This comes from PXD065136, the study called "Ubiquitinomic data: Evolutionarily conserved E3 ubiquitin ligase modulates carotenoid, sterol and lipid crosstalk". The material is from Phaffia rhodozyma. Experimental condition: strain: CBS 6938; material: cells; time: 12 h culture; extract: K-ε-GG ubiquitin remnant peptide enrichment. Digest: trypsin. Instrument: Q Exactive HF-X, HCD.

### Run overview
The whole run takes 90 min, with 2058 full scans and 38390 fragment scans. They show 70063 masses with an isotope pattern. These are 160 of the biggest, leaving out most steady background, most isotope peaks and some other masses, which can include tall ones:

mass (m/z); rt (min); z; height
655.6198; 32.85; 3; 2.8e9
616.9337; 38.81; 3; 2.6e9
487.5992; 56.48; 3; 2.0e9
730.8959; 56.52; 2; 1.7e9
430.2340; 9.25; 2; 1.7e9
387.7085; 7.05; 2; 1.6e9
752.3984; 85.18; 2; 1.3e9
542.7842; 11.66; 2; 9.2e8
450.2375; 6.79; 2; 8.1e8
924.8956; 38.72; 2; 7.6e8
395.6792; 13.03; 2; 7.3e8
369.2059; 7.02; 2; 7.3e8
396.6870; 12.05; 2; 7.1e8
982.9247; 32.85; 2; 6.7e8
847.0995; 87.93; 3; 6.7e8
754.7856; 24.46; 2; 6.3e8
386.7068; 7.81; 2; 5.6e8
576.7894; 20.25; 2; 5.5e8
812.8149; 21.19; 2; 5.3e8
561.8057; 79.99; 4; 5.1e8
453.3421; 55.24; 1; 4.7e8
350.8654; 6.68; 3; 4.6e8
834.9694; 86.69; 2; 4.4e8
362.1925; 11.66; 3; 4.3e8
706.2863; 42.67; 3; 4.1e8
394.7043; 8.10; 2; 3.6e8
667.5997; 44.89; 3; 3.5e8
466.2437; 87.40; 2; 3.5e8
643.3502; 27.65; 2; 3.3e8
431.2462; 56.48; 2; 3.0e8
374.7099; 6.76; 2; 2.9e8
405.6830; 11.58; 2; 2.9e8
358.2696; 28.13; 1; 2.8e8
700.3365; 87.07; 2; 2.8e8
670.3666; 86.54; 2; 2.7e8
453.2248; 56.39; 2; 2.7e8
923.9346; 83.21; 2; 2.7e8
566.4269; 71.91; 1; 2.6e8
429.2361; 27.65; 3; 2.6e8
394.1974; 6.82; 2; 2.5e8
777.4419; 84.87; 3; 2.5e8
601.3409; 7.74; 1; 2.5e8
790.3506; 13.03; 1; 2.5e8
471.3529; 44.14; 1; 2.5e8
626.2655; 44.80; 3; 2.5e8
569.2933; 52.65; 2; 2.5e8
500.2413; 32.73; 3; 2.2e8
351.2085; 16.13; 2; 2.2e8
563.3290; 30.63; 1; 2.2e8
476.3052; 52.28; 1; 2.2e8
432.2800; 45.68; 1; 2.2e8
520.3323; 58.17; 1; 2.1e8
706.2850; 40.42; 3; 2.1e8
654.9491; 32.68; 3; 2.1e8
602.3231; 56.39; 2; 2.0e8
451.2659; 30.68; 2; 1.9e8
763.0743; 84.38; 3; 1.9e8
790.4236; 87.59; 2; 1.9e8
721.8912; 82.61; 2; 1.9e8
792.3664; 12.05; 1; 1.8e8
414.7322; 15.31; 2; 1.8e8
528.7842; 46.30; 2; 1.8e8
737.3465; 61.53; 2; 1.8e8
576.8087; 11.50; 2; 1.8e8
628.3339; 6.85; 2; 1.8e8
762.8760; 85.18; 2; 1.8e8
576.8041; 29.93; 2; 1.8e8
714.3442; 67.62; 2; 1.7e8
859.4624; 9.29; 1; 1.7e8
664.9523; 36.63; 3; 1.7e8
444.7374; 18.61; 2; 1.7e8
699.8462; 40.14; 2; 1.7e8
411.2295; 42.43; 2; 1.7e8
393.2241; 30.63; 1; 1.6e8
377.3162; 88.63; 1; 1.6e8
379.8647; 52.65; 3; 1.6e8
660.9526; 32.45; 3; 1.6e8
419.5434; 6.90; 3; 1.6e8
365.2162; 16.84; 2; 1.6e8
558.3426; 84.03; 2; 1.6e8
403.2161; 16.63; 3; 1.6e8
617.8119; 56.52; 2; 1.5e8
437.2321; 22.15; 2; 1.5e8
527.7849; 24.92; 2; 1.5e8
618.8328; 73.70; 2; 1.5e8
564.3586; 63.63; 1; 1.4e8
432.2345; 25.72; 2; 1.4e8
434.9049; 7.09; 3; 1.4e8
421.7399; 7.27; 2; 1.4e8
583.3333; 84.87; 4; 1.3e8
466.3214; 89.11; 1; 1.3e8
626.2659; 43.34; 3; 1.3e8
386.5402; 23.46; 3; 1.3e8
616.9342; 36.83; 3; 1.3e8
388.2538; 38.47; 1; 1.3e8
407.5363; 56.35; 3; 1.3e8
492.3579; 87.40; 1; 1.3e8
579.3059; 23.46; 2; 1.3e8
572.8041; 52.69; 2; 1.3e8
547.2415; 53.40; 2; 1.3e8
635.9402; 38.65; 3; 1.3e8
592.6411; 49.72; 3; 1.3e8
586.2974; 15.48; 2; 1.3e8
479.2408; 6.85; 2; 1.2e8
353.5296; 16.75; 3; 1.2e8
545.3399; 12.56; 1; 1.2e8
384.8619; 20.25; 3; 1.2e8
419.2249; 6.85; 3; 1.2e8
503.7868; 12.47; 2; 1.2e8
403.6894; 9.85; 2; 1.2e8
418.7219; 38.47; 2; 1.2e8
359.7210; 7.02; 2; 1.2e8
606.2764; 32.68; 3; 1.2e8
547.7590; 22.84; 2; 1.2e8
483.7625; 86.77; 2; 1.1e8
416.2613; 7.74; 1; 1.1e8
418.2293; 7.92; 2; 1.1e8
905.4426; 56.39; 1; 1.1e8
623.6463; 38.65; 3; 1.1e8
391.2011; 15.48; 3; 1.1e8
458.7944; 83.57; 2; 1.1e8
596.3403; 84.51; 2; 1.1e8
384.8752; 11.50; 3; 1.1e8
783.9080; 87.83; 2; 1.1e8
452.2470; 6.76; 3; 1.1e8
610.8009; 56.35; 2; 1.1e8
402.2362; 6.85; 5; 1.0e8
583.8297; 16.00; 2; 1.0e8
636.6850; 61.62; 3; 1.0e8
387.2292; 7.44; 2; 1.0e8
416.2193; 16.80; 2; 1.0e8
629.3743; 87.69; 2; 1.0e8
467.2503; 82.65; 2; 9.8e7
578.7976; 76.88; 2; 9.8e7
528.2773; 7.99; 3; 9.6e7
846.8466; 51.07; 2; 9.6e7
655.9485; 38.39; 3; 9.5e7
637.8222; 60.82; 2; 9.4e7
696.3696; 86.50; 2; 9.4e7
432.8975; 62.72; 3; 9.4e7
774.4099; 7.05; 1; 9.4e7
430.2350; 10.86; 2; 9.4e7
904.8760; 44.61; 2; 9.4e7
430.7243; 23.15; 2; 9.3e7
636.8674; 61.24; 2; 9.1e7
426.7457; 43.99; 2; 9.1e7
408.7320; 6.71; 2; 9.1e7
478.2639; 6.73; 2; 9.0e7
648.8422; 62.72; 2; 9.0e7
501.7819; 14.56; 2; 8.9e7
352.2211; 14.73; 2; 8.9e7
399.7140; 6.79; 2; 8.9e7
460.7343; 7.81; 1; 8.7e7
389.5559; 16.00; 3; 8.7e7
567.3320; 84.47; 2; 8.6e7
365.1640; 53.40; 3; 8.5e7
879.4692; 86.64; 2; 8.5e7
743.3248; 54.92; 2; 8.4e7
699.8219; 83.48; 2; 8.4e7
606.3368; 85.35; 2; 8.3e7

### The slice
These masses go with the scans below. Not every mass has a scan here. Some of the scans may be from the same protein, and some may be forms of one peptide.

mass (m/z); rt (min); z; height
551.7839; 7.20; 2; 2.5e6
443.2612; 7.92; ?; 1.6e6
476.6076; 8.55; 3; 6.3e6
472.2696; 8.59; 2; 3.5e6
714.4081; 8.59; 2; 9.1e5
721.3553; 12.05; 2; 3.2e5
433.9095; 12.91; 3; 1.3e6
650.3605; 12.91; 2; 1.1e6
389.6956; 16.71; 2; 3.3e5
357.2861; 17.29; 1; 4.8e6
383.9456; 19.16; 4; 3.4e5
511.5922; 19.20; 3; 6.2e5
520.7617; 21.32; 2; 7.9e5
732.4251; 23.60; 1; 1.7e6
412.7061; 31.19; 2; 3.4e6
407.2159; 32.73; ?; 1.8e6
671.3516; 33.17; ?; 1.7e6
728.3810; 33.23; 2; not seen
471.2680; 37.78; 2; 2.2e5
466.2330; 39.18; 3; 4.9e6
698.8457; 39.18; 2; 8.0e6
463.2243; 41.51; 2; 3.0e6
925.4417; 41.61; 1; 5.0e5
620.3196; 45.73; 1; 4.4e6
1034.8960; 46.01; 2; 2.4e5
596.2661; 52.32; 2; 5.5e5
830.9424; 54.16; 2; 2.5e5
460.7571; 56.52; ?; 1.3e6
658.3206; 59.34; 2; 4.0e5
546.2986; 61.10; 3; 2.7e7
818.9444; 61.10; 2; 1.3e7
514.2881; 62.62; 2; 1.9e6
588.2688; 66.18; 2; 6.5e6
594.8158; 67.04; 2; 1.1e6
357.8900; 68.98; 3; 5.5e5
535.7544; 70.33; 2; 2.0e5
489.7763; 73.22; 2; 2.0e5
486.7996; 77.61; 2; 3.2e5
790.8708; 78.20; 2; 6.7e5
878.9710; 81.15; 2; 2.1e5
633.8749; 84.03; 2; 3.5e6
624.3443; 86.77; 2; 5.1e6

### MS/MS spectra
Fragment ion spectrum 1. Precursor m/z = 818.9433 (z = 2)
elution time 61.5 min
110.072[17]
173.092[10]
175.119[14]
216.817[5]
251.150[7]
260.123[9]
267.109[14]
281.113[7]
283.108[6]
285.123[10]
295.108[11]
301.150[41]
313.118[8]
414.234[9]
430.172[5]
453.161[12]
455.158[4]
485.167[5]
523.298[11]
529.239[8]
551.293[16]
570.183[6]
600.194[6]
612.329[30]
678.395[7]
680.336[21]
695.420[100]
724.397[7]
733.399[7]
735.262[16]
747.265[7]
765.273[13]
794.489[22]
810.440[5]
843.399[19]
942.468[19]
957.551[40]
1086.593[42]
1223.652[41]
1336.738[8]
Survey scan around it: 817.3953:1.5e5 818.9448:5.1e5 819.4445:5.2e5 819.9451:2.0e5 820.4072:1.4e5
ID: TAQIHEYVPGGPVLR
Confidence in the match: 0.99
Interpreted peaks: 695.420 = y7 | 1086.593 = y10 | 1223.652 = y11 | 301.150 = b3 | 957.551 = y9 | 612.329 = y11²⁺ | 794.489 = y8 | 680.336 = b6 | 843.399 = b7 | 942.468 = b8 | 110.072 = imm H | 551.293 = b5 | 175.119 = y1 | 267.109 = internal HE | 523.298 = a5 | 173.092 = b2 | 414.234 = b4 | 1336.738 = y12 | 529.239 = internal HEYV | 678.395 = y7-NH3 | 251.150 = internal IH | 430.172 = internal HEY

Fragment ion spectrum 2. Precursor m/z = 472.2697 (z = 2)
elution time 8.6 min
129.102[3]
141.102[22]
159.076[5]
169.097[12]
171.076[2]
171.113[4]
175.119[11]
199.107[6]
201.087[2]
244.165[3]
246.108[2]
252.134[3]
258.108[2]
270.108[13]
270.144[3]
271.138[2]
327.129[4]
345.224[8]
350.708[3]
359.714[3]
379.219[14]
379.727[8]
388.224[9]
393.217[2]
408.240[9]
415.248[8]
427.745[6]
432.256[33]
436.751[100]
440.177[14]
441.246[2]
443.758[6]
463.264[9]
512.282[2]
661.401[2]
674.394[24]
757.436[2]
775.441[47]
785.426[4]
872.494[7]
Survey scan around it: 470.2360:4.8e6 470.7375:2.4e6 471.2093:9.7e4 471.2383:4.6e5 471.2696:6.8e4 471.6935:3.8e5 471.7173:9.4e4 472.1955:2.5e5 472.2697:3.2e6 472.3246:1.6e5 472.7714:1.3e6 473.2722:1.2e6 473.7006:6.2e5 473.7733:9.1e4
ID: APTK(gg)SGLR
Confidence in the match: 0.99
Interpreted peaks: 436.751 = y7²⁺ | 775.441 = y6 | 432.256 = y4 | 674.394 = y5 | 141.102 = a2 | 379.219 = y6-H2O²⁺ | 169.097 = b2 | 175.119 = y1 | 388.224 = y6²⁺ | 463.264 = parent-H2O²⁺ | 345.224 = y3 | 872.494 = y7 | 199.107 = internal PT | 427.745 = y7-H2O²⁺ | 171.113 = internal GL | 270.144 = b3 | 252.134 = b3-H2O | 757.436 = y6-H2O | 512.282 = b4 | 441.246 = internal PTK(gg)

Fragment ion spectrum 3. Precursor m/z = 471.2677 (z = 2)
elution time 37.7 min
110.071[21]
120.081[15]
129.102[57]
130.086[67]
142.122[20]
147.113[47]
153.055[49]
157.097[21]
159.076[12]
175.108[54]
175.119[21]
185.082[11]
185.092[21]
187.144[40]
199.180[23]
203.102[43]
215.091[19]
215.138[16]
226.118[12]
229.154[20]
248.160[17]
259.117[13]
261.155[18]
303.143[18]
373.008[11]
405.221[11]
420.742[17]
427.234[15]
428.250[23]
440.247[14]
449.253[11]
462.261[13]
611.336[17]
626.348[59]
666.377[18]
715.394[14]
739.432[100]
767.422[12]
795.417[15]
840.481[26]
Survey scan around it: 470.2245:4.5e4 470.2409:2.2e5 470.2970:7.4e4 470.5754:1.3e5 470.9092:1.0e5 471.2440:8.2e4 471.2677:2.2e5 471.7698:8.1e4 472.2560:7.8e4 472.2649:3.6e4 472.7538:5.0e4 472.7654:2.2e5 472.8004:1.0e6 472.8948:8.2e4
ID: unassigned

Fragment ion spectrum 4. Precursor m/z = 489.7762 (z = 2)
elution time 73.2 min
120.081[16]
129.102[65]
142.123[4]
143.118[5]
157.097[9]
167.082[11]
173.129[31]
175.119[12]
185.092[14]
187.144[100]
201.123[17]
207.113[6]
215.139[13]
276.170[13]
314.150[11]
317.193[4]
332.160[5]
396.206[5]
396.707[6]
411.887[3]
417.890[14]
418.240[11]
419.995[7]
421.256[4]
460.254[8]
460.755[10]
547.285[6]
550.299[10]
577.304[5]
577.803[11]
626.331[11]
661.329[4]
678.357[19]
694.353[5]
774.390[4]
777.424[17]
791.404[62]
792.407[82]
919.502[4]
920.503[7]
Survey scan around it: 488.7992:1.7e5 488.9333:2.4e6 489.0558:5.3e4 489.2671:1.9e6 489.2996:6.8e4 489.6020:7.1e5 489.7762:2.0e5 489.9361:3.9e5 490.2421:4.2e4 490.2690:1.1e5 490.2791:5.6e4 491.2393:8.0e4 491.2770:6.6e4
ID: SLVQEFVR via the M+1 peak
Confidence in the match: 0.99
Interpreted peaks: 173.129 = a2 | 678.357 = y5 | 201.123 = b2 | 777.424 = y6 | 120.081 = imm F | 175.119 = y1 | 550.299 = y4 | 421.256 = y3 | 661.329 = y5-NH3

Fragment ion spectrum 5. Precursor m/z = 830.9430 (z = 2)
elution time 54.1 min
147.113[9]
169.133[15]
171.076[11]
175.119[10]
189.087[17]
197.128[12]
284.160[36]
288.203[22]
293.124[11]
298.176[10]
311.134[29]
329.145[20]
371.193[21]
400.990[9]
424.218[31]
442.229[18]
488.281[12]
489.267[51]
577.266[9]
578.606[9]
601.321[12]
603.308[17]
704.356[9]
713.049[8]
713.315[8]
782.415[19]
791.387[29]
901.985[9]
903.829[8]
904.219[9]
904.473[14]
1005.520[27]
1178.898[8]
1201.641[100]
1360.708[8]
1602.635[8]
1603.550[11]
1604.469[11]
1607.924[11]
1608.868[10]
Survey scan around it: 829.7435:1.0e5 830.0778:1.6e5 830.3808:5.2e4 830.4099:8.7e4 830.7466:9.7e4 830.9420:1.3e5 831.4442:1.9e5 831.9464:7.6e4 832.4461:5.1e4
ID: STLSAPVTLSSQPSSAK
Confidence in the match: 0.99
Interpreted peaks: 1201.641 = y12 | 489.267 = y5 | 284.160 = b3-H2O | 791.387 = y8 | 1005.520 = y10 | 371.193 = b4-H2O | 442.229 = b5-H2O | 189.087 = b2 | 169.133 = internal PV-CO | 904.473 = y9 | 197.128 = internal PV | 601.321 = y12²⁺ | 171.076 = b2-H2O | 298.176 = internal PVT | 704.356 = y7 | 147.113 = y1

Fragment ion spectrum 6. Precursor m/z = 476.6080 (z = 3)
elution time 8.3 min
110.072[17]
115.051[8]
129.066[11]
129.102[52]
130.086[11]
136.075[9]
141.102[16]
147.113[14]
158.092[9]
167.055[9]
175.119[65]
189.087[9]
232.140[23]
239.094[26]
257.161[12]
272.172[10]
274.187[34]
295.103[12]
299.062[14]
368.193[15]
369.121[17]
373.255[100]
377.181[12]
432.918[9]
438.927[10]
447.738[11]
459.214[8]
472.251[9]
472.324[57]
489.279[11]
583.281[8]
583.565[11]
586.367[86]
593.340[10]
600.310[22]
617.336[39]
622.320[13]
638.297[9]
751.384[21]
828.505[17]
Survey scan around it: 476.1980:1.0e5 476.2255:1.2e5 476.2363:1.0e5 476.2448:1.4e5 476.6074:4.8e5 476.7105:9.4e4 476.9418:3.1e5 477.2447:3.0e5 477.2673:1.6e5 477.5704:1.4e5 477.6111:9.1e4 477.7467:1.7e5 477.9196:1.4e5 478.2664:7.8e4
ID: KGAQSQK(gg)NVVVR
Confidence in the match: 0.99
Interpreted peaks: 373.255 = y3 | 586.367 = y5 | 175.119 = y1 | 472.324 = y4 | 274.187 = y2 | 600.310 = b6 | 828.505 = y6 | 368.193 = b4-NH3 | 257.161 = b3 | 129.066 = internal GA | 472.251 = b5 | 158.092 = y1-NH3 | 583.281 = b6-NH3

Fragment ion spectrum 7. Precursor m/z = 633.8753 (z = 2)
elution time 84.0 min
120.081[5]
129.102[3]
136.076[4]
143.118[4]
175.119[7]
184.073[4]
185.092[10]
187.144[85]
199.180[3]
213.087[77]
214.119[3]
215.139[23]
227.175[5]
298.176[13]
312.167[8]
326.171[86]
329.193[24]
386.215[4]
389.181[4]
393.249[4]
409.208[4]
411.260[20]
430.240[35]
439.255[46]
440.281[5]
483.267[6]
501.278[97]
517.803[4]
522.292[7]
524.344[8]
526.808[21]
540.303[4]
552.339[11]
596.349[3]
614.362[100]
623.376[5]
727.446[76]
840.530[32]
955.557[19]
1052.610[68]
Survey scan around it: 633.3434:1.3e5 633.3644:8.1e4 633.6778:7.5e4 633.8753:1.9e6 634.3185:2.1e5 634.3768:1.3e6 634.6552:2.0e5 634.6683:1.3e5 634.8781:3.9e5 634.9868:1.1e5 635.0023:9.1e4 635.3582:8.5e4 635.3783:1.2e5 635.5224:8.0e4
ID: TLPDILIATPGR
Confidence in the match: 0.99
Interpreted peaks: 614.362 = y6 | 501.278 = y5 | 326.171 = internal LPD | 187.144 = a2 | 213.087 = internal PD | 727.446 = y7 | 1052.610 = y10 | 439.255 = internal LPDI | 430.240 = y4 | 840.530 = y8 | 329.193 = y3 | 215.139 = b2 | 526.808 = y10²⁺ | 955.557 = y9 | 552.339 = internal PDILI | 185.092 = internal PD-CO | 312.167 = y3-NH3 | 175.119 = y1 | 522.292 = b5-H2O | 483.267 = y5-H2O | 227.175 = internal IL | 623.376 = internal PDILIA | 517.803 = y10-H2O²⁺ | 540.303 = b5 | 409.208 = b4-H2O | 596.349 = y6-H2O | 199.180 = internal IL-CO

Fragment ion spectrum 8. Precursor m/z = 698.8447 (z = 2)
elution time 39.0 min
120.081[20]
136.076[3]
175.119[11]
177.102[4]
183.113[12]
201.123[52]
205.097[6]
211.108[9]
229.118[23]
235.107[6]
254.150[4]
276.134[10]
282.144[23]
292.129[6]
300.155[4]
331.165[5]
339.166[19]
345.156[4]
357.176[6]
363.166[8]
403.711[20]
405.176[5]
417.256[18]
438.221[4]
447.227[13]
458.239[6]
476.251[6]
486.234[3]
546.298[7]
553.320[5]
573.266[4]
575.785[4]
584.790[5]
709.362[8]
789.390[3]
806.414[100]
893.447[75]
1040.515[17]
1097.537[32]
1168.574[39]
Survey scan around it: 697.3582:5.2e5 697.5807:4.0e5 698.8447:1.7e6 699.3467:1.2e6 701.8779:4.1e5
ID: EVAGFSPYEK(gg)R
Confidence in the match: 0.99
Interpreted peaks: 806.414 = y5 | 893.447 = y6 | 201.123 = a2 | 1168.574 = y9 | 1097.537 = y8 | 229.118 = b2 | 282.144 = b3-H2O | 403.711 = y5²⁺ | 120.081 = imm F | 339.166 = b4-H2O | 417.256 = y2 | 1040.515 = y7 | 447.227 = y6²⁺ | 175.119 = y1 | 276.134 = internal AGF | 211.108 = b2-H2O | 709.362 = y4 | 363.166 = internal AGFS | 546.298 = y3 | 235.107 = internal FS | 292.129 = internal GFS | 357.176 = b4 | 205.097 = internal GF | 584.790 = y9²⁺ | 573.266 = b6-H2O | 177.102 = internal GF-CO | 300.155 = b3 | 575.785 = y9-H2O²⁺ | 438.221 = y6-H2O²⁺ | 486.234 = b5-H2O | 789.390 = y5-NH3 | 136.076 = imm Y

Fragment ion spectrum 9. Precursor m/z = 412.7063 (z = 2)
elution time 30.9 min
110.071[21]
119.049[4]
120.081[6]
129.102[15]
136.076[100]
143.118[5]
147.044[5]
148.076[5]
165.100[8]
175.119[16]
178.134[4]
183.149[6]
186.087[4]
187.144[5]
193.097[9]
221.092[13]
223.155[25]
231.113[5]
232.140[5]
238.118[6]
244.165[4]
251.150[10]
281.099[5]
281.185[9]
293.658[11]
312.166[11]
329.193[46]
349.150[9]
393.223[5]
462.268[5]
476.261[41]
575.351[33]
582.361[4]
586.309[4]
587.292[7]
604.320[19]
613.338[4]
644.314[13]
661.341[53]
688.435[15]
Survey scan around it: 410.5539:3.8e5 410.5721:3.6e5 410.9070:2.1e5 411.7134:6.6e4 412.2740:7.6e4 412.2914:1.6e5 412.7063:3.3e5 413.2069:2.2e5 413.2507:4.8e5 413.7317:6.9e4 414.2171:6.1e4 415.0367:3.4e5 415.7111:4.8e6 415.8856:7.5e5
ID: YGQFPGR
Confidence in the match: 0.99
Interpreted peaks: 136.076 = imm Y | 661.341 = y6 | 329.193 = y3 | 476.261 = y4 | 604.320 = y5 | 175.119 = y1 | 644.314 = y6-NH3 | 221.092 = b2 | 312.166 = y3-NH3 | 349.150 = b3 | 193.097 = a2 | 587.292 = y5-NH3 | 120.081 = imm F | 232.140 = y2 | 186.087 = internal GQ

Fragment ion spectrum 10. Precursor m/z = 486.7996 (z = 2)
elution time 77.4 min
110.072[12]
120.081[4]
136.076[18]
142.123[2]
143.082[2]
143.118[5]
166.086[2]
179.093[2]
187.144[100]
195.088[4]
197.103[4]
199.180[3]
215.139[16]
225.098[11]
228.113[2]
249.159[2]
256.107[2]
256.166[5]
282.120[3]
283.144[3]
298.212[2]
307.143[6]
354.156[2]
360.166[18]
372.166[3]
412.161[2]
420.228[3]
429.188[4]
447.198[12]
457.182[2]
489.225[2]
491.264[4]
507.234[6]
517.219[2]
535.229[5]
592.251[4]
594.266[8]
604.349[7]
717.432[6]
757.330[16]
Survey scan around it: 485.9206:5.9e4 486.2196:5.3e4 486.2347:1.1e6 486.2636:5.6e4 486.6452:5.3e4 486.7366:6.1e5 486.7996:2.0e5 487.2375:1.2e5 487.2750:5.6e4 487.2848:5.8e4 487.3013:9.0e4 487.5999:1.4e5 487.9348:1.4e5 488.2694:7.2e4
ID: AAILLALC(cam)K
Confidence in the match: 0.90
Interpreted peaks: 604.349 = y5 | 717.432 = y6 | 307.143 = y2 | 256.166 = b3 | 491.264 = y4 | 420.228 = y3 | 143.082 = b2

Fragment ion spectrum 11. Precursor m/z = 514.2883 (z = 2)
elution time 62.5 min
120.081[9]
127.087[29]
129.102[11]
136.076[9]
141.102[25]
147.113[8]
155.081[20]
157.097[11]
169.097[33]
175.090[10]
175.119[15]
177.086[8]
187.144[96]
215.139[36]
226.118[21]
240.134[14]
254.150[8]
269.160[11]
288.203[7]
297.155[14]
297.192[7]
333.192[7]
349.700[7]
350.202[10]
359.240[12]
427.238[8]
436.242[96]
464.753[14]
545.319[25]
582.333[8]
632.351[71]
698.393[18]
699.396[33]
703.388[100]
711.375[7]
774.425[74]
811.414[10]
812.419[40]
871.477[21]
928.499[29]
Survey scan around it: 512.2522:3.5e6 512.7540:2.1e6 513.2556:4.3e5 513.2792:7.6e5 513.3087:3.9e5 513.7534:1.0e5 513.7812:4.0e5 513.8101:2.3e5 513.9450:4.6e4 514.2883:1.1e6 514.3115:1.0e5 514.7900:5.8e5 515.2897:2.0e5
ID: VGPAASWALR
Confidence in the match: 0.99
Interpreted peaks: 703.388 = y6 | 436.242 = y8²⁺ | 774.425 = y7 | 632.351 = y5 | 169.097 = internal PA | 127.087 = internal GP-CO | 928.499 = y9 | 545.319 = y4 | 141.102 = internal PA-CO | 871.477 = y8 | 226.118 = internal GPA | 155.081 = internal GP | 175.119 = y1 | 297.155 = internal GPAA | 464.753 = y9²⁺ | 240.134 = internal PAA | 359.240 = y3 | 129.102 = a2 | 157.097 = b2 | 427.238 = y8-H2O²⁺ | 254.150 = b3 | 288.203 = y2

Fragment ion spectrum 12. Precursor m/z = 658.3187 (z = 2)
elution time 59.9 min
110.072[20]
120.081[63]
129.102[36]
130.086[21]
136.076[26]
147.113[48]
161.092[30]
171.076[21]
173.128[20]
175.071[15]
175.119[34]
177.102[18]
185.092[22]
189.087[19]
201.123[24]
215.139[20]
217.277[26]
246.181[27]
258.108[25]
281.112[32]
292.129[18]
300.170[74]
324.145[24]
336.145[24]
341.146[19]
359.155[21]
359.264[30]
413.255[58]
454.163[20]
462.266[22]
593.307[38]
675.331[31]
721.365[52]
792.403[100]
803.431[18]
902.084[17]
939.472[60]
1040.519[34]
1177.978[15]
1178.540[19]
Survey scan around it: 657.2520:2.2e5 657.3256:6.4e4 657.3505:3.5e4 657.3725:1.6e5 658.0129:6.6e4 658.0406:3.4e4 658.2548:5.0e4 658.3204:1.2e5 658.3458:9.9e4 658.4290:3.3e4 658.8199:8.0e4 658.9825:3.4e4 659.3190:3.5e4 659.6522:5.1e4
ID: SSTTFAQMSLSR
Confidence in the match: 0.99
Interpreted peaks: 792.403 = y7 | 120.081 = imm F | 939.472 = y8 | 721.365 = y6 | 593.307 = y5 | 175.119 = y1 | 1040.519 = y9 | 258.108 = b3-H2O | 462.266 = y4 | 359.155 = b4-H2O | 175.071 = b2

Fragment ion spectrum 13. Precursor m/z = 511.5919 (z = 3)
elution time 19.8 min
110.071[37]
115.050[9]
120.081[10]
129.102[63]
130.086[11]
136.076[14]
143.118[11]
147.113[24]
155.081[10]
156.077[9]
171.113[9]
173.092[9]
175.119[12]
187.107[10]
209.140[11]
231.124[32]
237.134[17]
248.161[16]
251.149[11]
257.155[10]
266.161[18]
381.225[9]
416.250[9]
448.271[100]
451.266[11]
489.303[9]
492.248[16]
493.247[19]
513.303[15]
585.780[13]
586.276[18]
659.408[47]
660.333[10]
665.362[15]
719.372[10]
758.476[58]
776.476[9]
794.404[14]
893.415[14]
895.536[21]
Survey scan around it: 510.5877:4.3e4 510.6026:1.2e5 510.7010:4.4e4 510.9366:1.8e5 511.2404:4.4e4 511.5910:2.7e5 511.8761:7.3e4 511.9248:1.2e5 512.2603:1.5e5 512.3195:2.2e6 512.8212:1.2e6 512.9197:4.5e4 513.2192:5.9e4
ID: GGVNDAHKFPEPHK
Confidence in the match: 0.90
Interpreted peaks: 129.102 = y1-H2O | 110.071 = imm H | 147.113 = y1 | 493.247 = y4-NH3 | 492.248 = y4-H2O | 130.086 = y1-NH3 | 120.081 = imm F | 660.333 = y11²⁺ | 381.225 = y3 | 115.050 = b2
Another precursor seems to contribute: KHVGIGALTK (2+), giving 248.161 = y2 | 266.161 = b2 | 489.303 = y5 | 659.408 = y7 | 758.476 = y8 | 776.476 = b8 | 895.536 = y9

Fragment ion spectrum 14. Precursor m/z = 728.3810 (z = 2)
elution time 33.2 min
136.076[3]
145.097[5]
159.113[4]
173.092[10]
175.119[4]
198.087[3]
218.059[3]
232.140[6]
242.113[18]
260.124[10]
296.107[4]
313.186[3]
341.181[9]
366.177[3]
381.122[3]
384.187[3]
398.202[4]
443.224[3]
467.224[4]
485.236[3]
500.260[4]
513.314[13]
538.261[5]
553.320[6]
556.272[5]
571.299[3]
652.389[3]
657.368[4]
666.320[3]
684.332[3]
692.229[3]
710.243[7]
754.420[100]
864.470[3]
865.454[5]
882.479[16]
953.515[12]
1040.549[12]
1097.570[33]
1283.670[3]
ID: TASVGSAQPGSPALGR
Confidence in the match: 0.99
Interpreted peaks: 754.420 = y8 | 1097.570 = y12 | 242.113 = b3-H2O | 882.479 = y9 | 513.314 = y5 | 953.515 = y10 | 1040.549 = y11 | 173.092 = b2 | 260.124 = b3 | 341.181 = b4-H2O | 232.140 = y2 | 865.454 = y9-NH3 | 145.097 = a2 | 556.272 = b7-H2O | 398.202 = b5-H2O | 657.368 = y7 | 175.119 = y1 | 1283.670 = y14 | 684.332 = b8-H2O | 485.236 = b6-H2O | 384.187 = internal SAQP | 864.470 = y9-H2O

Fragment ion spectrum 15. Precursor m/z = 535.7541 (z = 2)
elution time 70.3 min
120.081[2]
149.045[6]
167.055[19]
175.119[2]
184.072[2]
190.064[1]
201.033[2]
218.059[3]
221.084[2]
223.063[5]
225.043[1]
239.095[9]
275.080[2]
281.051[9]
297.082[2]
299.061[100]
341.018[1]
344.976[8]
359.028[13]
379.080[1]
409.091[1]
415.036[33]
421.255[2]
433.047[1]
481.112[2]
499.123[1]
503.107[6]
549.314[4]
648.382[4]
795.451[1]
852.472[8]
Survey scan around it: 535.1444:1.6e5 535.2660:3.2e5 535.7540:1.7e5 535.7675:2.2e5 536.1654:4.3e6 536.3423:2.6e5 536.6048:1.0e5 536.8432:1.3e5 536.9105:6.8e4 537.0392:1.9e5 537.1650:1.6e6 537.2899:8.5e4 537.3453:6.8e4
ID: GGMMLFEASK
Confidence in the match: 0.60
Competing matches: another sequence or form, 0.40
Interpreted peaks: 120.081 = imm F
Another precursor seems to contribute: GC(cam)GFVQFVR (2+), giving 175.119 = y1 | 218.059 = b2 | 275.080 = b3 | 421.255 = y3 | 549.314 = y4 | 648.382 = y5 | 795.451 = y6 | 852.472 = y7

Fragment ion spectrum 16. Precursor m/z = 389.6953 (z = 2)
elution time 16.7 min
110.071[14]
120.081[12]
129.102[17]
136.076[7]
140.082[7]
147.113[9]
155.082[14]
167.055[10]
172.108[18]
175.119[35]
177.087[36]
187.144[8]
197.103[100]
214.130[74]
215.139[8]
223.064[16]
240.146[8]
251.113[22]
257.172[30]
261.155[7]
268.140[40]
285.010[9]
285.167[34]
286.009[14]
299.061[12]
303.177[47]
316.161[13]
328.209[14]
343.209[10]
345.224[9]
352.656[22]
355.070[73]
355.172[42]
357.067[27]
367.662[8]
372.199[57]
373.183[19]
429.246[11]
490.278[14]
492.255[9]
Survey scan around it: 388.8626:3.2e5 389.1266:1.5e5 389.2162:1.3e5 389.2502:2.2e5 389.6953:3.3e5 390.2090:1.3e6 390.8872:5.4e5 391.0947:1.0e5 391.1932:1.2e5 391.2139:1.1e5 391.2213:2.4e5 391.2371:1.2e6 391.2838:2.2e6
ID: GGSSFAPR
Confidence in the match: 0.55
Competing matches: another sequence or form, 0.45
Interpreted peaks: 175.119 = y1 | 490.278 = y4 | 120.081 = imm F | 343.209 = y3

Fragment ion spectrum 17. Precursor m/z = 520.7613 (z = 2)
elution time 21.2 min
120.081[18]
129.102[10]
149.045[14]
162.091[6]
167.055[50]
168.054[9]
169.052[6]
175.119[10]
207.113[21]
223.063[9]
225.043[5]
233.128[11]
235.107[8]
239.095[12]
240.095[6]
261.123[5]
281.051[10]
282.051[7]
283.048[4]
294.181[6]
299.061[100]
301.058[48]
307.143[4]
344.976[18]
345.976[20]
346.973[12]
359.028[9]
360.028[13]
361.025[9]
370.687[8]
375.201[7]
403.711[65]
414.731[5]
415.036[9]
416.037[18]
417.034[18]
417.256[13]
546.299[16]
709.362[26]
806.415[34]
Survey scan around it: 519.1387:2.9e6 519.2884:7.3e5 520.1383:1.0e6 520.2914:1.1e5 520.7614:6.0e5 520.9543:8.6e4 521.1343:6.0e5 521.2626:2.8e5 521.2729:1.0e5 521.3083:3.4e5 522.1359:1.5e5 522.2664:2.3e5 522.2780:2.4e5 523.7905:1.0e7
Relative to scan 8, this peptide measures about 356.17 Da lighter. The peaks in common include scan 8's y1, y2, y3, y4, y5 and y5²⁺.
ID: FSPYEK(gg)R
Confidence in the match: 0.99
Interpreted peaks: 403.711 = y5²⁺ | 806.415 = y5 | 709.362 = y4 | 207.113 = a2 | 120.081 = imm F | 546.299 = y3 | 417.256 = y2 | 175.119 = y1 | 235.107 = b2

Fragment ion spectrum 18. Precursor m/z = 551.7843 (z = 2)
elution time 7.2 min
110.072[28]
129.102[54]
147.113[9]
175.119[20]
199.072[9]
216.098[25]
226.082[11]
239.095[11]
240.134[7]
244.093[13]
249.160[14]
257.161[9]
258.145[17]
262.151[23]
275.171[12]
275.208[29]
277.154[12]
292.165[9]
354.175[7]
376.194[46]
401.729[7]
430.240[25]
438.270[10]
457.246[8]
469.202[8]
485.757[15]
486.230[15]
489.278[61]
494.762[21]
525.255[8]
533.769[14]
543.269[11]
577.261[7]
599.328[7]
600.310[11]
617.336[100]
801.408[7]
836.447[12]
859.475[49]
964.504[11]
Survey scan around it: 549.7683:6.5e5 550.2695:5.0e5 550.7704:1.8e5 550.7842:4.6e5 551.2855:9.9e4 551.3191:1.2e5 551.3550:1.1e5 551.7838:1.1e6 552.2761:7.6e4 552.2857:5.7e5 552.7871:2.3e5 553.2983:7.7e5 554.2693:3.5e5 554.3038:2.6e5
ID: NEK(gg)QLNSR
Confidence in the match: 0.99
Interpreted peaks: 617.336 = y5 | 489.278 = y4 | 859.475 = y6 | 376.194 = y3 | 216.098 = a2 | 430.240 = y6²⁺ | 262.151 = y2 | 494.762 = y7²⁺ | 175.119 = y1 | 486.230 = b3 | 485.757 = y7-H2O²⁺ | 244.093 = b2 | 600.310 = y5-NH3 | 226.082 = b2-H2O | 543.269 = parent-NH3²⁺ | 469.202 = b3-NH3 | 599.328 = y5-H2O

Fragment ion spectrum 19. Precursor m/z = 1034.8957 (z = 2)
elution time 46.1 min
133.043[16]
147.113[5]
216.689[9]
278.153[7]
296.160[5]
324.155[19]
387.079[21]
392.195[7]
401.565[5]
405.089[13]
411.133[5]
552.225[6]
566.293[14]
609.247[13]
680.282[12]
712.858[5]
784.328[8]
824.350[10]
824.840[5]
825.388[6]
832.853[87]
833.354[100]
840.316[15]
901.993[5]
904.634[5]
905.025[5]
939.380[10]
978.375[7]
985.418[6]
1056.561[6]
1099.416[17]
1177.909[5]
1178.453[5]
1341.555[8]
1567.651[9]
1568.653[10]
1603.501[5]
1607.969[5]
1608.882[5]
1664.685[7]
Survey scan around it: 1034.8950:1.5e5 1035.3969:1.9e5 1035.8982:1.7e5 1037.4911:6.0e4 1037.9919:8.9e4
ID: not identified

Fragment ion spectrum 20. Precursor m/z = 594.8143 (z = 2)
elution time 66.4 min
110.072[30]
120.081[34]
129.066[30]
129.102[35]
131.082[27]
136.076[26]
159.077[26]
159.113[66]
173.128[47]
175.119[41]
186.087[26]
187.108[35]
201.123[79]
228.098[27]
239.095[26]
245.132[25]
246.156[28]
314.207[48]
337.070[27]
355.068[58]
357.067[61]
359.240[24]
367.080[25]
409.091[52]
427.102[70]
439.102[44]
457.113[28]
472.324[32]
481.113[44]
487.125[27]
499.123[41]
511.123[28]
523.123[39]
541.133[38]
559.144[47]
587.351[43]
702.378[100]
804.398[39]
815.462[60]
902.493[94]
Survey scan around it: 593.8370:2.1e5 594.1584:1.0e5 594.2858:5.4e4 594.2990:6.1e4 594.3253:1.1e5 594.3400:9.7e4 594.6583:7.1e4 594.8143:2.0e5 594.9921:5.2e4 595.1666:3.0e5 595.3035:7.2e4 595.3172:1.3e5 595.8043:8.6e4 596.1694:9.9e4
ID: GAGTSIDDIIAR
Confidence in the match: 0.99
Interpreted peaks: 702.378 = y6 | 902.493 = y8 | 815.462 = y7 | 587.351 = y5 | 175.119 = y1 | 472.324 = y4 | 129.066 = b2 | 246.156 = y2 | 186.087 = b3 | 359.240 = y3

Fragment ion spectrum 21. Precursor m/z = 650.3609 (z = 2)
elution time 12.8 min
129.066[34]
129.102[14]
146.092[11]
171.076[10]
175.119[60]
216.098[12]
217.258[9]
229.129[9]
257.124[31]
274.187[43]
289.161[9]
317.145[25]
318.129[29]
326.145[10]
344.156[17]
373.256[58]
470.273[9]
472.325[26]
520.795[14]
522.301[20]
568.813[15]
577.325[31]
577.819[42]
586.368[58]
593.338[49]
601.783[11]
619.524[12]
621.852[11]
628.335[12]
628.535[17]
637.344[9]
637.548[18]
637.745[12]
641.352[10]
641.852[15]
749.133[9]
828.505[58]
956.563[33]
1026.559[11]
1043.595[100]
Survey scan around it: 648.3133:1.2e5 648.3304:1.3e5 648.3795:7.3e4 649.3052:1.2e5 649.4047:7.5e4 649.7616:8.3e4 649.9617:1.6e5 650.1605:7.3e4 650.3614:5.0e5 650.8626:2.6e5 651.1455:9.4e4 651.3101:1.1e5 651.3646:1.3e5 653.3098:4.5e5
Compared with scan 6, the neutral mass is about 128.09 Da lighter. Shared peaks include scan 6's y1, y2, y3, y4, y5 and y6. Moved by the same mass: scan 6's b3 to 129.066 (b2 here), b5 to 344.156 (b4 here).
ID: GAQSQK(gg)NVVVR
Confidence in the match: 0.99
Interpreted peaks: 1043.595 = y8 | 175.119 = y1 | 373.256 = y3 | 828.505 = y6 | 586.368 = y5 | 274.187 = y2 | 577.819 = y9-NH3²⁺ | 129.066 = b2 | 956.563 = y7 | 257.124 = b3 | 577.325 = y9-H2O²⁺ | 472.325 = y4 | 522.301 = y8²⁺ | 344.156 = b4 | 641.852 = parent-NH3²⁺ | 216.098 = internal QS | 621.852 = y10²⁺ | 326.145 = b4-H2O | 641.352 = parent-H2O²⁺ | 229.129 = a3 | 470.273 = y7-NH3²⁺

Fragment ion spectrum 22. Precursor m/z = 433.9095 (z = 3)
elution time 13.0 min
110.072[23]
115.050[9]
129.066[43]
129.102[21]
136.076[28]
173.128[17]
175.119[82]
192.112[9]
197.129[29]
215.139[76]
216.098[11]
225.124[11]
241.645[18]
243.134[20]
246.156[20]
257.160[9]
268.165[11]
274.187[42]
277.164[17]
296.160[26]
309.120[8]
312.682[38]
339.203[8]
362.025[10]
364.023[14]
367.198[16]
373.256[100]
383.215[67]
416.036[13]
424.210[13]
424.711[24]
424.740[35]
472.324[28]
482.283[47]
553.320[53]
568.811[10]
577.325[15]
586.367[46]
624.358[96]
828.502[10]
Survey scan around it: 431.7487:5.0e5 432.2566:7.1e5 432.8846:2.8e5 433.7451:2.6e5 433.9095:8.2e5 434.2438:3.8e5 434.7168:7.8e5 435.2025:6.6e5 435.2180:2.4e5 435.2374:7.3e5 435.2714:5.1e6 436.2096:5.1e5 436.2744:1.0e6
Same neutral mass as scan 21, in a different charge state and at about the same time. Recurring here: scan 21's b2, y1, y2, y3, y4, y5 and y6.
ID: GAQSQK(gg)NVVVR
Confidence in the match: 0.99
Interpreted peaks: 373.256 = y3 | 175.119 = y1 | 586.367 = y5 | 129.066 = b2 | 274.187 = y2 | 472.324 = y4 | 577.325 = y9-H2O²⁺ | 828.502 = y6 | 257.160 = y2-NH3
Another precursor seems to contribute: ELAAVHAR (2+), giving 243.134 = b2 | 246.156 = y2 | 383.215 = y3 | 482.283 = y4 | 553.320 = y5 | 624.358 = y6

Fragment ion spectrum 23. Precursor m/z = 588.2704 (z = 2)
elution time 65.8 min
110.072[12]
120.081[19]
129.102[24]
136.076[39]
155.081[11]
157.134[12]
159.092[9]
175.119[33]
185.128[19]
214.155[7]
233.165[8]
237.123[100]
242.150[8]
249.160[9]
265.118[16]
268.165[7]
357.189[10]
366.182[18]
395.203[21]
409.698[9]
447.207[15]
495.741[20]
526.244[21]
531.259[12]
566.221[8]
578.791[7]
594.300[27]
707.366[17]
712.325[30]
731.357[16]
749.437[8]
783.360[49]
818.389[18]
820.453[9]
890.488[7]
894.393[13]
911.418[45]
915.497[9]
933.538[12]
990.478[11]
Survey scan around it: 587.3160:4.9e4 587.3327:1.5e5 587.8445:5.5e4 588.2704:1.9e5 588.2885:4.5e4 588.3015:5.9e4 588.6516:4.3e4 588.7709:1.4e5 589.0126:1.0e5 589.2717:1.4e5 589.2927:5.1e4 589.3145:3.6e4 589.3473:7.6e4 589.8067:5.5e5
ID: TYQAWMGYR
Confidence in the match: 0.99
Interpreted peaks: 237.123 = a2 | 783.360 = y6 | 911.418 = y7 | 136.076 = imm Y | 175.119 = y1 | 712.325 = y5 | 526.244 = y4 | 395.203 = y3 | 265.118 = b2 | 894.393 = y7-NH3 | 159.092 = imm W

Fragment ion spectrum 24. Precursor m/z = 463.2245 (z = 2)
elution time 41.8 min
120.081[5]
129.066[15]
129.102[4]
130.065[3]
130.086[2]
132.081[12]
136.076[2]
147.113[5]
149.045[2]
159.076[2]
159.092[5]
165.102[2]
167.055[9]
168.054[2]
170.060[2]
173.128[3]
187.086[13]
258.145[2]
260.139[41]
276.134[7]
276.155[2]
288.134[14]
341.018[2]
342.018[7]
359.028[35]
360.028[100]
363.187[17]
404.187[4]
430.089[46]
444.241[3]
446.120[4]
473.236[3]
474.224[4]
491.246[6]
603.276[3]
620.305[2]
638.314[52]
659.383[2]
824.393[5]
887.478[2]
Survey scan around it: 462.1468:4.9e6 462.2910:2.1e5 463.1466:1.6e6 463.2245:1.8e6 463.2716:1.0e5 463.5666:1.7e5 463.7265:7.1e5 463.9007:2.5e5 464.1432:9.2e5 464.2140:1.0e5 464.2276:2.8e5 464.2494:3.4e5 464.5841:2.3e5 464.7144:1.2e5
ID: TWFQSEK
Confidence in the match: 0.99
Interpreted peaks: 638.314 = y5 | 260.139 = a2 | 363.187 = y3 | 288.134 = b2 | 491.246 = y4 | 824.393 = y6 | 147.113 = y1 | 120.081 = imm F | 159.092 = imm W | 404.187 = y6-NH3²⁺ | 129.102 = y1-H2O | 474.224 = y4-NH3 | 473.236 = y4-H2O | 258.145 = y2-H2O | 276.155 = y2 | 130.086 = y1-NH3 | 620.305 = y5-H2O

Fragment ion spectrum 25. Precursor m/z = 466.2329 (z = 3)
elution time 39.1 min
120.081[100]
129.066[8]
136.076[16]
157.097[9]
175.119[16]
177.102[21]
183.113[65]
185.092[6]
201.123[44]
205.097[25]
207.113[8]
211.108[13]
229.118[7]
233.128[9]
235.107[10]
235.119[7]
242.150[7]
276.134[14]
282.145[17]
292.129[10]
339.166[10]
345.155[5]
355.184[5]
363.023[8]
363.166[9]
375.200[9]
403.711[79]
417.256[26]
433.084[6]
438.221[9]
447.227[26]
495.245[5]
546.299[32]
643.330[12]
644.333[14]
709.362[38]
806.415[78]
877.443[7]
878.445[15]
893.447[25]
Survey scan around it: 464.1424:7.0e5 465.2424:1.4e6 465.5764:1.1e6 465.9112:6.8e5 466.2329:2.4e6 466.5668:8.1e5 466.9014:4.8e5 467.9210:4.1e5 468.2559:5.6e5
Same neutral mass as scan 8, at another charge and at about the same time. The peaks in common include that scan's y1, y2, y3, y4, y5, y5²⁺, y6 and y6²⁺.
ID: EVAGFSPYEK(gg)R
Confidence in the match: 0.99
Interpreted peaks: 120.081 = imm F | 403.711 = y5²⁺ | 806.415 = y5 | 201.123 = a2 | 709.362 = y4 | 546.299 = y3 | 447.227 = y6²⁺ | 417.256 = y2 | 893.447 = y6 | 205.097 = internal GF | 177.102 = internal GF-CO | 282.145 = b3-H2O | 136.076 = imm Y | 175.119 = y1 | 276.134 = internal AGF | 211.108 = b2-H2O | 339.166 = b4-H2O | 292.129 = internal GFS | 235.107 = internal FS | 375.200 = internal VAGF | 363.166 = internal AGFS | 438.221 = y6-H2O²⁺ | 157.097 = internal SP-CO | 207.113 = internal FS-CO | 129.066 = internal AG | 229.118 = b2 | 185.092 = internal SP | 355.184 = y4²⁺

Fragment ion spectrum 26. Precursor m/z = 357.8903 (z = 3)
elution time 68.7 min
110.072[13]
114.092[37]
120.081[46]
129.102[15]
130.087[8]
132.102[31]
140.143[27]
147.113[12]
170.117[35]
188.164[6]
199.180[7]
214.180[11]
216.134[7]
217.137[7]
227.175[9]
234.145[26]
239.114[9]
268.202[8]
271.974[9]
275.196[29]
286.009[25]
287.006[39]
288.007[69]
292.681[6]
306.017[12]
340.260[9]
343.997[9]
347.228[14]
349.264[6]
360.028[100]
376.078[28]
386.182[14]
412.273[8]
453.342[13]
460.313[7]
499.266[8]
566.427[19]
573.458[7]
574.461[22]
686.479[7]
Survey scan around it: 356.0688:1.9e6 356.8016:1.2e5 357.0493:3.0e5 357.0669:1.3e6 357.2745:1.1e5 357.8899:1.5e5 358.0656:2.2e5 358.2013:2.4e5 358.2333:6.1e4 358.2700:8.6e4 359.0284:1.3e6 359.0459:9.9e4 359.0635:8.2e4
ID: FTHLLLLSK
Confidence in the match: 0.99
Interpreted peaks: 120.081 = imm F | 234.145 = y2 | 129.102 = y1-H2O | 347.228 = y3 | 386.182 = b3 | 453.342 = internal LLLL | 110.072 = imm H | 147.113 = y1 | 340.260 = internal LLL | 130.087 = y1-NH3 | 499.266 = b4 | 412.273 = y7²⁺ | 686.479 = y6 | 216.134 = y2-H2O | 460.313 = y4

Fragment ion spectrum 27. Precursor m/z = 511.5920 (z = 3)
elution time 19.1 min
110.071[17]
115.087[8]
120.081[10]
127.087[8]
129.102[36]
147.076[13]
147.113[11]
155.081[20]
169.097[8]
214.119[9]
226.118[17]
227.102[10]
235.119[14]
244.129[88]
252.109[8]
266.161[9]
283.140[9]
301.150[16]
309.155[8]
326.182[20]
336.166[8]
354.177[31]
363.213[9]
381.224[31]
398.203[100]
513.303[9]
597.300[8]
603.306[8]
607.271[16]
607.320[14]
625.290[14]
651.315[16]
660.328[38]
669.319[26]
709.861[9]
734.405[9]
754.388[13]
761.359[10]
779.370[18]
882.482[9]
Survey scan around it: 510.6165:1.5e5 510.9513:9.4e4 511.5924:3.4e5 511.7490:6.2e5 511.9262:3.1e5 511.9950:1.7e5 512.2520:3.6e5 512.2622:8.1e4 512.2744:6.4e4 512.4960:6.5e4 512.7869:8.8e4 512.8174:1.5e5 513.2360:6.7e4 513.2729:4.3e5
The same precursor as scan 13. The peaks in common include that scan's y1, y3 and y11²⁺.
ID: GGVNDAHKFPEPHK
Confidence in the match: 0.99
Interpreted peaks: 660.328 = y11²⁺ | 129.102 = y1-H2O | 381.224 = y3 | 110.071 = imm H | 607.320 = y5 | 754.388 = y6 | 147.113 = y1 | 120.081 = imm F | 363.213 = y3-H2O | 214.119 = b3 | 266.161 = y2-H2O | 709.861 = y12²⁺ | 882.482 = y7 | 603.306 = y10²⁺

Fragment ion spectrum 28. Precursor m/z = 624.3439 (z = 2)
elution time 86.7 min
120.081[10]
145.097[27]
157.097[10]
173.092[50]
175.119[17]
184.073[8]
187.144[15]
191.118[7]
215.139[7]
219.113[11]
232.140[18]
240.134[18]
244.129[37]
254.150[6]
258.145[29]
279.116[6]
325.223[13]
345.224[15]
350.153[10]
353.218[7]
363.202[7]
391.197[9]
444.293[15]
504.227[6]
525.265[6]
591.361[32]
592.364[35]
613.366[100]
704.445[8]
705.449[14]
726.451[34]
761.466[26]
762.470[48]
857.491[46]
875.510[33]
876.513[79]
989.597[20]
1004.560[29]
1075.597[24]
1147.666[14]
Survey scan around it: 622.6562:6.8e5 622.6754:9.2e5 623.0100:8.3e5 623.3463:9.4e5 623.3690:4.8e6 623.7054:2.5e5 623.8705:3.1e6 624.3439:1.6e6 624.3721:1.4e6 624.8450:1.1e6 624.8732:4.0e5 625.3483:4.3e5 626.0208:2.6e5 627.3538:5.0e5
ID: TAAFMIPVLER
Confidence in the match: 0.99
Interpreted peaks: 613.366 = y5 | 173.092 = b2 | 857.491 = y7 | 244.129 = b3 | 726.451 = y6 | 1004.560 = y8 | 145.097 = a2 | 1075.597 = y9 | 175.119 = y1 | 219.113 = internal AF | 350.153 = internal AFM | 120.081 = imm F | 391.197 = b4 | 191.118 = internal AF-CO | 363.202 = a4 | 504.227 = b5-H2O | 279.116 = internal FM

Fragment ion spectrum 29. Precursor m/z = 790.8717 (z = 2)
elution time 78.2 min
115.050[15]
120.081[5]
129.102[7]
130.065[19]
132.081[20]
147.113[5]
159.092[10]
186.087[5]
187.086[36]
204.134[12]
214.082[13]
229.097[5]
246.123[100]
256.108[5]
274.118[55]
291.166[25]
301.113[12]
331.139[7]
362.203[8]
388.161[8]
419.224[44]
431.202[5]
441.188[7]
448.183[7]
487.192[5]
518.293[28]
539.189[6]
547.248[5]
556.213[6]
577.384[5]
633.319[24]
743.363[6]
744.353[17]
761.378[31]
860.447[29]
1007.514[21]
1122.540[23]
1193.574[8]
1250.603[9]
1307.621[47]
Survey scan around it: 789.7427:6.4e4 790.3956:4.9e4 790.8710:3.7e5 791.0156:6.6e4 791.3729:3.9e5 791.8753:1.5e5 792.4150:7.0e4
ID: SWGGADFVQDVGASGK
Confidence in the match: 0.99
Interpreted peaks: 246.123 = a2 | 274.118 = b2 | 1307.621 = y14 | 419.224 = y5 | 761.378 = y8 | 860.447 = y9 | 518.293 = y6 | 291.166 = y3 | 633.319 = y7 | 1122.540 = y11 | 1007.514 = y10 | 744.353 = y8-NH3 | 115.050 = internal GG | 204.134 = y2 | 301.113 = internal GGAD | 159.092 = imm W | 1250.603 = y13 | 362.203 = y4 | 388.161 = b4 | 1193.574 = y12 | 441.188 = b5-H2O | 129.102 = y1-H2O | 331.139 = b3 | 743.363 = y8-H2O | 556.213 = b6-H2O | 147.113 = y1 | 256.108 = b2-H2O | 120.081 = imm F | 186.087 = internal GGA

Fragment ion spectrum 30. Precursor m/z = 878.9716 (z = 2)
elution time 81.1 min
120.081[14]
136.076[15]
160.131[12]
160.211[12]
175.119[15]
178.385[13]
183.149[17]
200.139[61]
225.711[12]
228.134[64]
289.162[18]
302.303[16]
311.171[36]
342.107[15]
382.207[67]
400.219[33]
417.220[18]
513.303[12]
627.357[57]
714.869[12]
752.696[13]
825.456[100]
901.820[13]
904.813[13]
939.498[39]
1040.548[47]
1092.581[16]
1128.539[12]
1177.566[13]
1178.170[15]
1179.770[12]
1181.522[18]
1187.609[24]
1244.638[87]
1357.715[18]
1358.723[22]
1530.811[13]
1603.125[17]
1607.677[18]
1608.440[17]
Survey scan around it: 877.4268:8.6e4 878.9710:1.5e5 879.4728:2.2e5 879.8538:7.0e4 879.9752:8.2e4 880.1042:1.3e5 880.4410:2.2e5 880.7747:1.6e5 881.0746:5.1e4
ID: NITALGFTNPTPIQNR
Confidence in the match: 0.99
Interpreted peaks: 825.456 = y7 | 1244.638 = y11 | 382.207 = b4-H2O | 228.134 = b2 | 200.139 = a2 | 627.357 = y5 | 1040.548 = y9 | 939.498 = y8 | 311.171 = b3-H2O | 400.219 = b4 | 1187.609 = y10 | 1358.723 = y12 13C | 417.220 = y3 | 1357.715 = y12 | 289.162 = y2 | 175.119 = y1 | 120.081 = imm F | 513.303 = b5

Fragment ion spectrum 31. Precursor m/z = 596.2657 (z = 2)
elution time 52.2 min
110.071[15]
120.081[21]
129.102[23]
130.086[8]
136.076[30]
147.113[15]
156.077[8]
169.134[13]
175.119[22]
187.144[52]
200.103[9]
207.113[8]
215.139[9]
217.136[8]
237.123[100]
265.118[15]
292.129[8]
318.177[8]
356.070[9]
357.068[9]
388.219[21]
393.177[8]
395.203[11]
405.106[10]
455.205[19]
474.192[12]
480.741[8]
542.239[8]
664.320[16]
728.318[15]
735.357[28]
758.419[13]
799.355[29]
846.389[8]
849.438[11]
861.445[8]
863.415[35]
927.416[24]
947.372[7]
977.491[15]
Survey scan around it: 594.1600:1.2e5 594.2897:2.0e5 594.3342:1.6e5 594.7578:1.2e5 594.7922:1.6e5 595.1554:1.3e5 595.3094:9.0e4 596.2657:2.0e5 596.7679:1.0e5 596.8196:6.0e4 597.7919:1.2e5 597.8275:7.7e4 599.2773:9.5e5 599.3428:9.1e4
Compared with scan 23, this peptide measures about 15.99 Da heavier. Recurring here: scan 23's b2, y1 and y3. Shifted by that mass: scan 23's y4 to 542.239, y5 to 728.318, y6 to 799.355, y7 to 927.416.
ID: TYQAWM(ox)GYR
Confidence in the match: 0.99
Interpreted peaks: 237.123 = a2 | 863.415 = y7-CH4SO | 136.076 = imm Y | 799.355 = y6 | 735.357 = y6-CH4SO | 927.416 = y7 | 175.119 = y1 | 664.320 = y5-CH4SO | 265.118 = b2 | 728.318 = y5 | 395.203 = y3 | 542.239 = y4 | 393.177 = b3

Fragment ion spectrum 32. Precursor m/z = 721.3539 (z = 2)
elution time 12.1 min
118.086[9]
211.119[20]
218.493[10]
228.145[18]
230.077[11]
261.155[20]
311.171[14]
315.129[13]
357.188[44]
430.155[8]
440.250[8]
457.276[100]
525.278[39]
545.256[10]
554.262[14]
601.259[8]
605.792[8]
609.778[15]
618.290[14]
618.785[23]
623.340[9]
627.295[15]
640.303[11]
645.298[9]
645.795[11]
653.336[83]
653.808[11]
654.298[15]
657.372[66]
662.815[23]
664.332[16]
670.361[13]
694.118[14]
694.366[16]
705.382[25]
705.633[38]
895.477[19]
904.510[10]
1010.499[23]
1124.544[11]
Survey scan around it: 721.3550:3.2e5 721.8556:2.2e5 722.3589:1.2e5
ID: AREPAQK(gg)DNEAV
Confidence in the match: 0.99
Interpreted peaks: 653.336 = b6 | 357.188 = b3 | 525.278 = b5 | 662.815 = b11²⁺ | 1010.499 = b8 | 618.785 = b10-NH3²⁺ | 211.119 = b2-NH3 | 895.477 = b7 | 228.145 = b2 | 627.295 = b10²⁺ | 654.298 = b11-NH3²⁺ | 554.262 = b9-NH3²⁺ | 618.290 = b10-H2O²⁺ | 315.129 = internal NEA | 653.808 = b11-H2O²⁺ | 1124.544 = b9 | 230.077 = internal DN | 118.086 = y1 | 430.155 = internal DNEA | 601.259 = internal K(gg)DNE

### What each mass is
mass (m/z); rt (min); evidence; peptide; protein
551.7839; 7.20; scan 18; NEK(gg)QLNSR; ATP-dependent RNA helicase (A0A0F7SMH9)
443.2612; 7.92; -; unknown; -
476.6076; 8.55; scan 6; KGAQSQK(gg)NVVVR; 60S ribosomal protein L36 (A0A0F7SLD4)
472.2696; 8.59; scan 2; APTK(gg)SGLR; 60S ribosomal protein L36 (A0A0F7SLD4)
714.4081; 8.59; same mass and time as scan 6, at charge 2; KGAQSQK(gg)NVVVR; 60S ribosomal protein L36 (A0A0F7SLD4)
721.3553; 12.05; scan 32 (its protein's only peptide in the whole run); AREPAQK(gg)DNEAV; Uncharacterized protein (A0A0F7SLJ1) (rests on one peptide)
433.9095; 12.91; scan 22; GAQSQK(gg)NVVVR; 60S ribosomal protein L36 (A0A0F7SLD4)
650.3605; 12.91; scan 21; GAQSQK(gg)NVVVR; 60S ribosomal protein L36 (A0A0F7SLD4)
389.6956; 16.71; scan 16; GGSSFAPR (uncertain); ATP-dependent RNA helicase (A0A0F7SMH9), if the peptide is right
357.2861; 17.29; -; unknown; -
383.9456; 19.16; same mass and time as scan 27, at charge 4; GGVNDAHKFPEPHK; Succinate dehydrogenase [ubiquinone] cytochrome b small subunit (A0A0F7SGB2)
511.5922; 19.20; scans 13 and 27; GGVNDAHKFPEPHK; Succinate dehydrogenase [ubiquinone] cytochrome b small subunit (A0A0F7SGB2)
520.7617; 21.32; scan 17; FSPYEK(gg)R; 60S ribosomal protein L36 (A0A0F7SLD4)
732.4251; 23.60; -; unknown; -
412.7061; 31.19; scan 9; YGQFPGR; 60S ribosomal protein L36 (A0A0F7SLD4)
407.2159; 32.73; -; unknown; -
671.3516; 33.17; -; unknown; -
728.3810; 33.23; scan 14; TASVGSAQPGSPALGR; uridine/cytidine kinase (A0A0F7SQ17)
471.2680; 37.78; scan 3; unknown; -
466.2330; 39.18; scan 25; EVAGFSPYEK(gg)R; 60S ribosomal protein L36 (A0A0F7SLD4)
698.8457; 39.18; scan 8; EVAGFSPYEK(gg)R; 60S ribosomal protein L36 (A0A0F7SLD4)
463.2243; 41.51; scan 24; TWFQSEK; RNA helicase (A0A0F7SUQ9)
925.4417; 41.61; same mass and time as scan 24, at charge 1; TWFQSEK; RNA helicase (A0A0F7SUQ9)
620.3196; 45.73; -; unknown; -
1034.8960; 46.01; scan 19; unknown; -
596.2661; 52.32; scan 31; TYQAWM(ox)GYR; ATP-dependent RNA helicase (A0A0F7SMH9)
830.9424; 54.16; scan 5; STLSAPVTLSSQPSSAK; uridine/cytidine kinase (A0A0F7SQ17)
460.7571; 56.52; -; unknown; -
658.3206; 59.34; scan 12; SSTTFAQMSLSR; RNA helicase (A0A0F7SUQ9)
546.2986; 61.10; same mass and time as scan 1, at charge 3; TAQIHEYVPGGPVLR; Succinate dehydrogenase [ubiquinone] cytochrome b small subunit (A0A0F7SGB2)
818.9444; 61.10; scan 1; TAQIHEYVPGGPVLR; Succinate dehydrogenase [ubiquinone] cytochrome b small subunit (A0A0F7SGB2)
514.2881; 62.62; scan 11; VGPAASWALR; Succinate dehydrogenase [ubiquinone] cytochrome b small subunit (A0A0F7SGB2)
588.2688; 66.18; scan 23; TYQAWMGYR; ATP-dependent RNA helicase (A0A0F7SMH9)
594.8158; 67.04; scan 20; GAGTSIDDIIAR; RNA helicase (A0A0F7SUQ9)
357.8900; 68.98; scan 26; FTHLLLLSK; Protein BCP1 (A0A0F7SRN6)
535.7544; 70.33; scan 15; GGMMLFEASK (uncertain); Protein BCP1 (A0A0F7SRN6), if the peptide is right
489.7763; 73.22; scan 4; SLVQEFVR via the M+1 peak; RNA helicase (A0A0F7SUQ9)
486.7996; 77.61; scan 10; AAILLALC(cam)K; RNA helicase (A0A0F7SUQ9)
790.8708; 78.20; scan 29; SWGGADFVQDVGASGK; RNA helicase (A0A0F7SUQ9)
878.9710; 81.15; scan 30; NITALGFTNPTPIQNR; RNA helicase (A0A0F7SUQ9)
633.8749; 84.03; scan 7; TLPDILIATPGR; RNA helicase (A0A0F7SUQ9)
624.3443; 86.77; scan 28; TAAFMIPVLER; RNA helicase (A0A0F7SUQ9)

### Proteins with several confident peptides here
- Scans 1, 11, 13 and 27: 3 peptides of Succinate dehydrogenase [ubiquinone] cytochrome b small subunit (A0A0F7SGB2, Phaffia rhodozyma). These scans cover residues 41-69 and 136-145 of its 175 residues.
- Scans 2, 6, 8, 9, 17, 21, 22 and 25: 6 peptides of 60S ribosomal protein L36 (A0A0F7SLD4, Phaffia rhodozyma). These scans cover residues 2-16, 31-42 and 47-57 of its 102 residues.
- Scans 4, 7, 10, 12, 20, 24, 28, 29 and 30: 9 peptides of RNA helicase (A0A0F7SUQ9, Phaffia rhodozyma). These scans cover residues 103-130, 286-297, 302-317, 339-349, 412-423, 508-515, 536-544 and 736-742 of its 911 residues.
- Scans 5 and 14: 2 peptides of uridine/cytidine kinase (A0A0F7SQ17, Phaffia rhodozyma). These scans cover residues 26-41 and 319-335 of its 638 residues.
- Scans 18, 23 and 31: 2 peptides of ATP-dependent RNA helicase (A0A0F7SMH9, Phaffia rhodozyma). These scans cover residues 393-400 and 963-971 of its 1107 residues. Scan 16 may belong here too.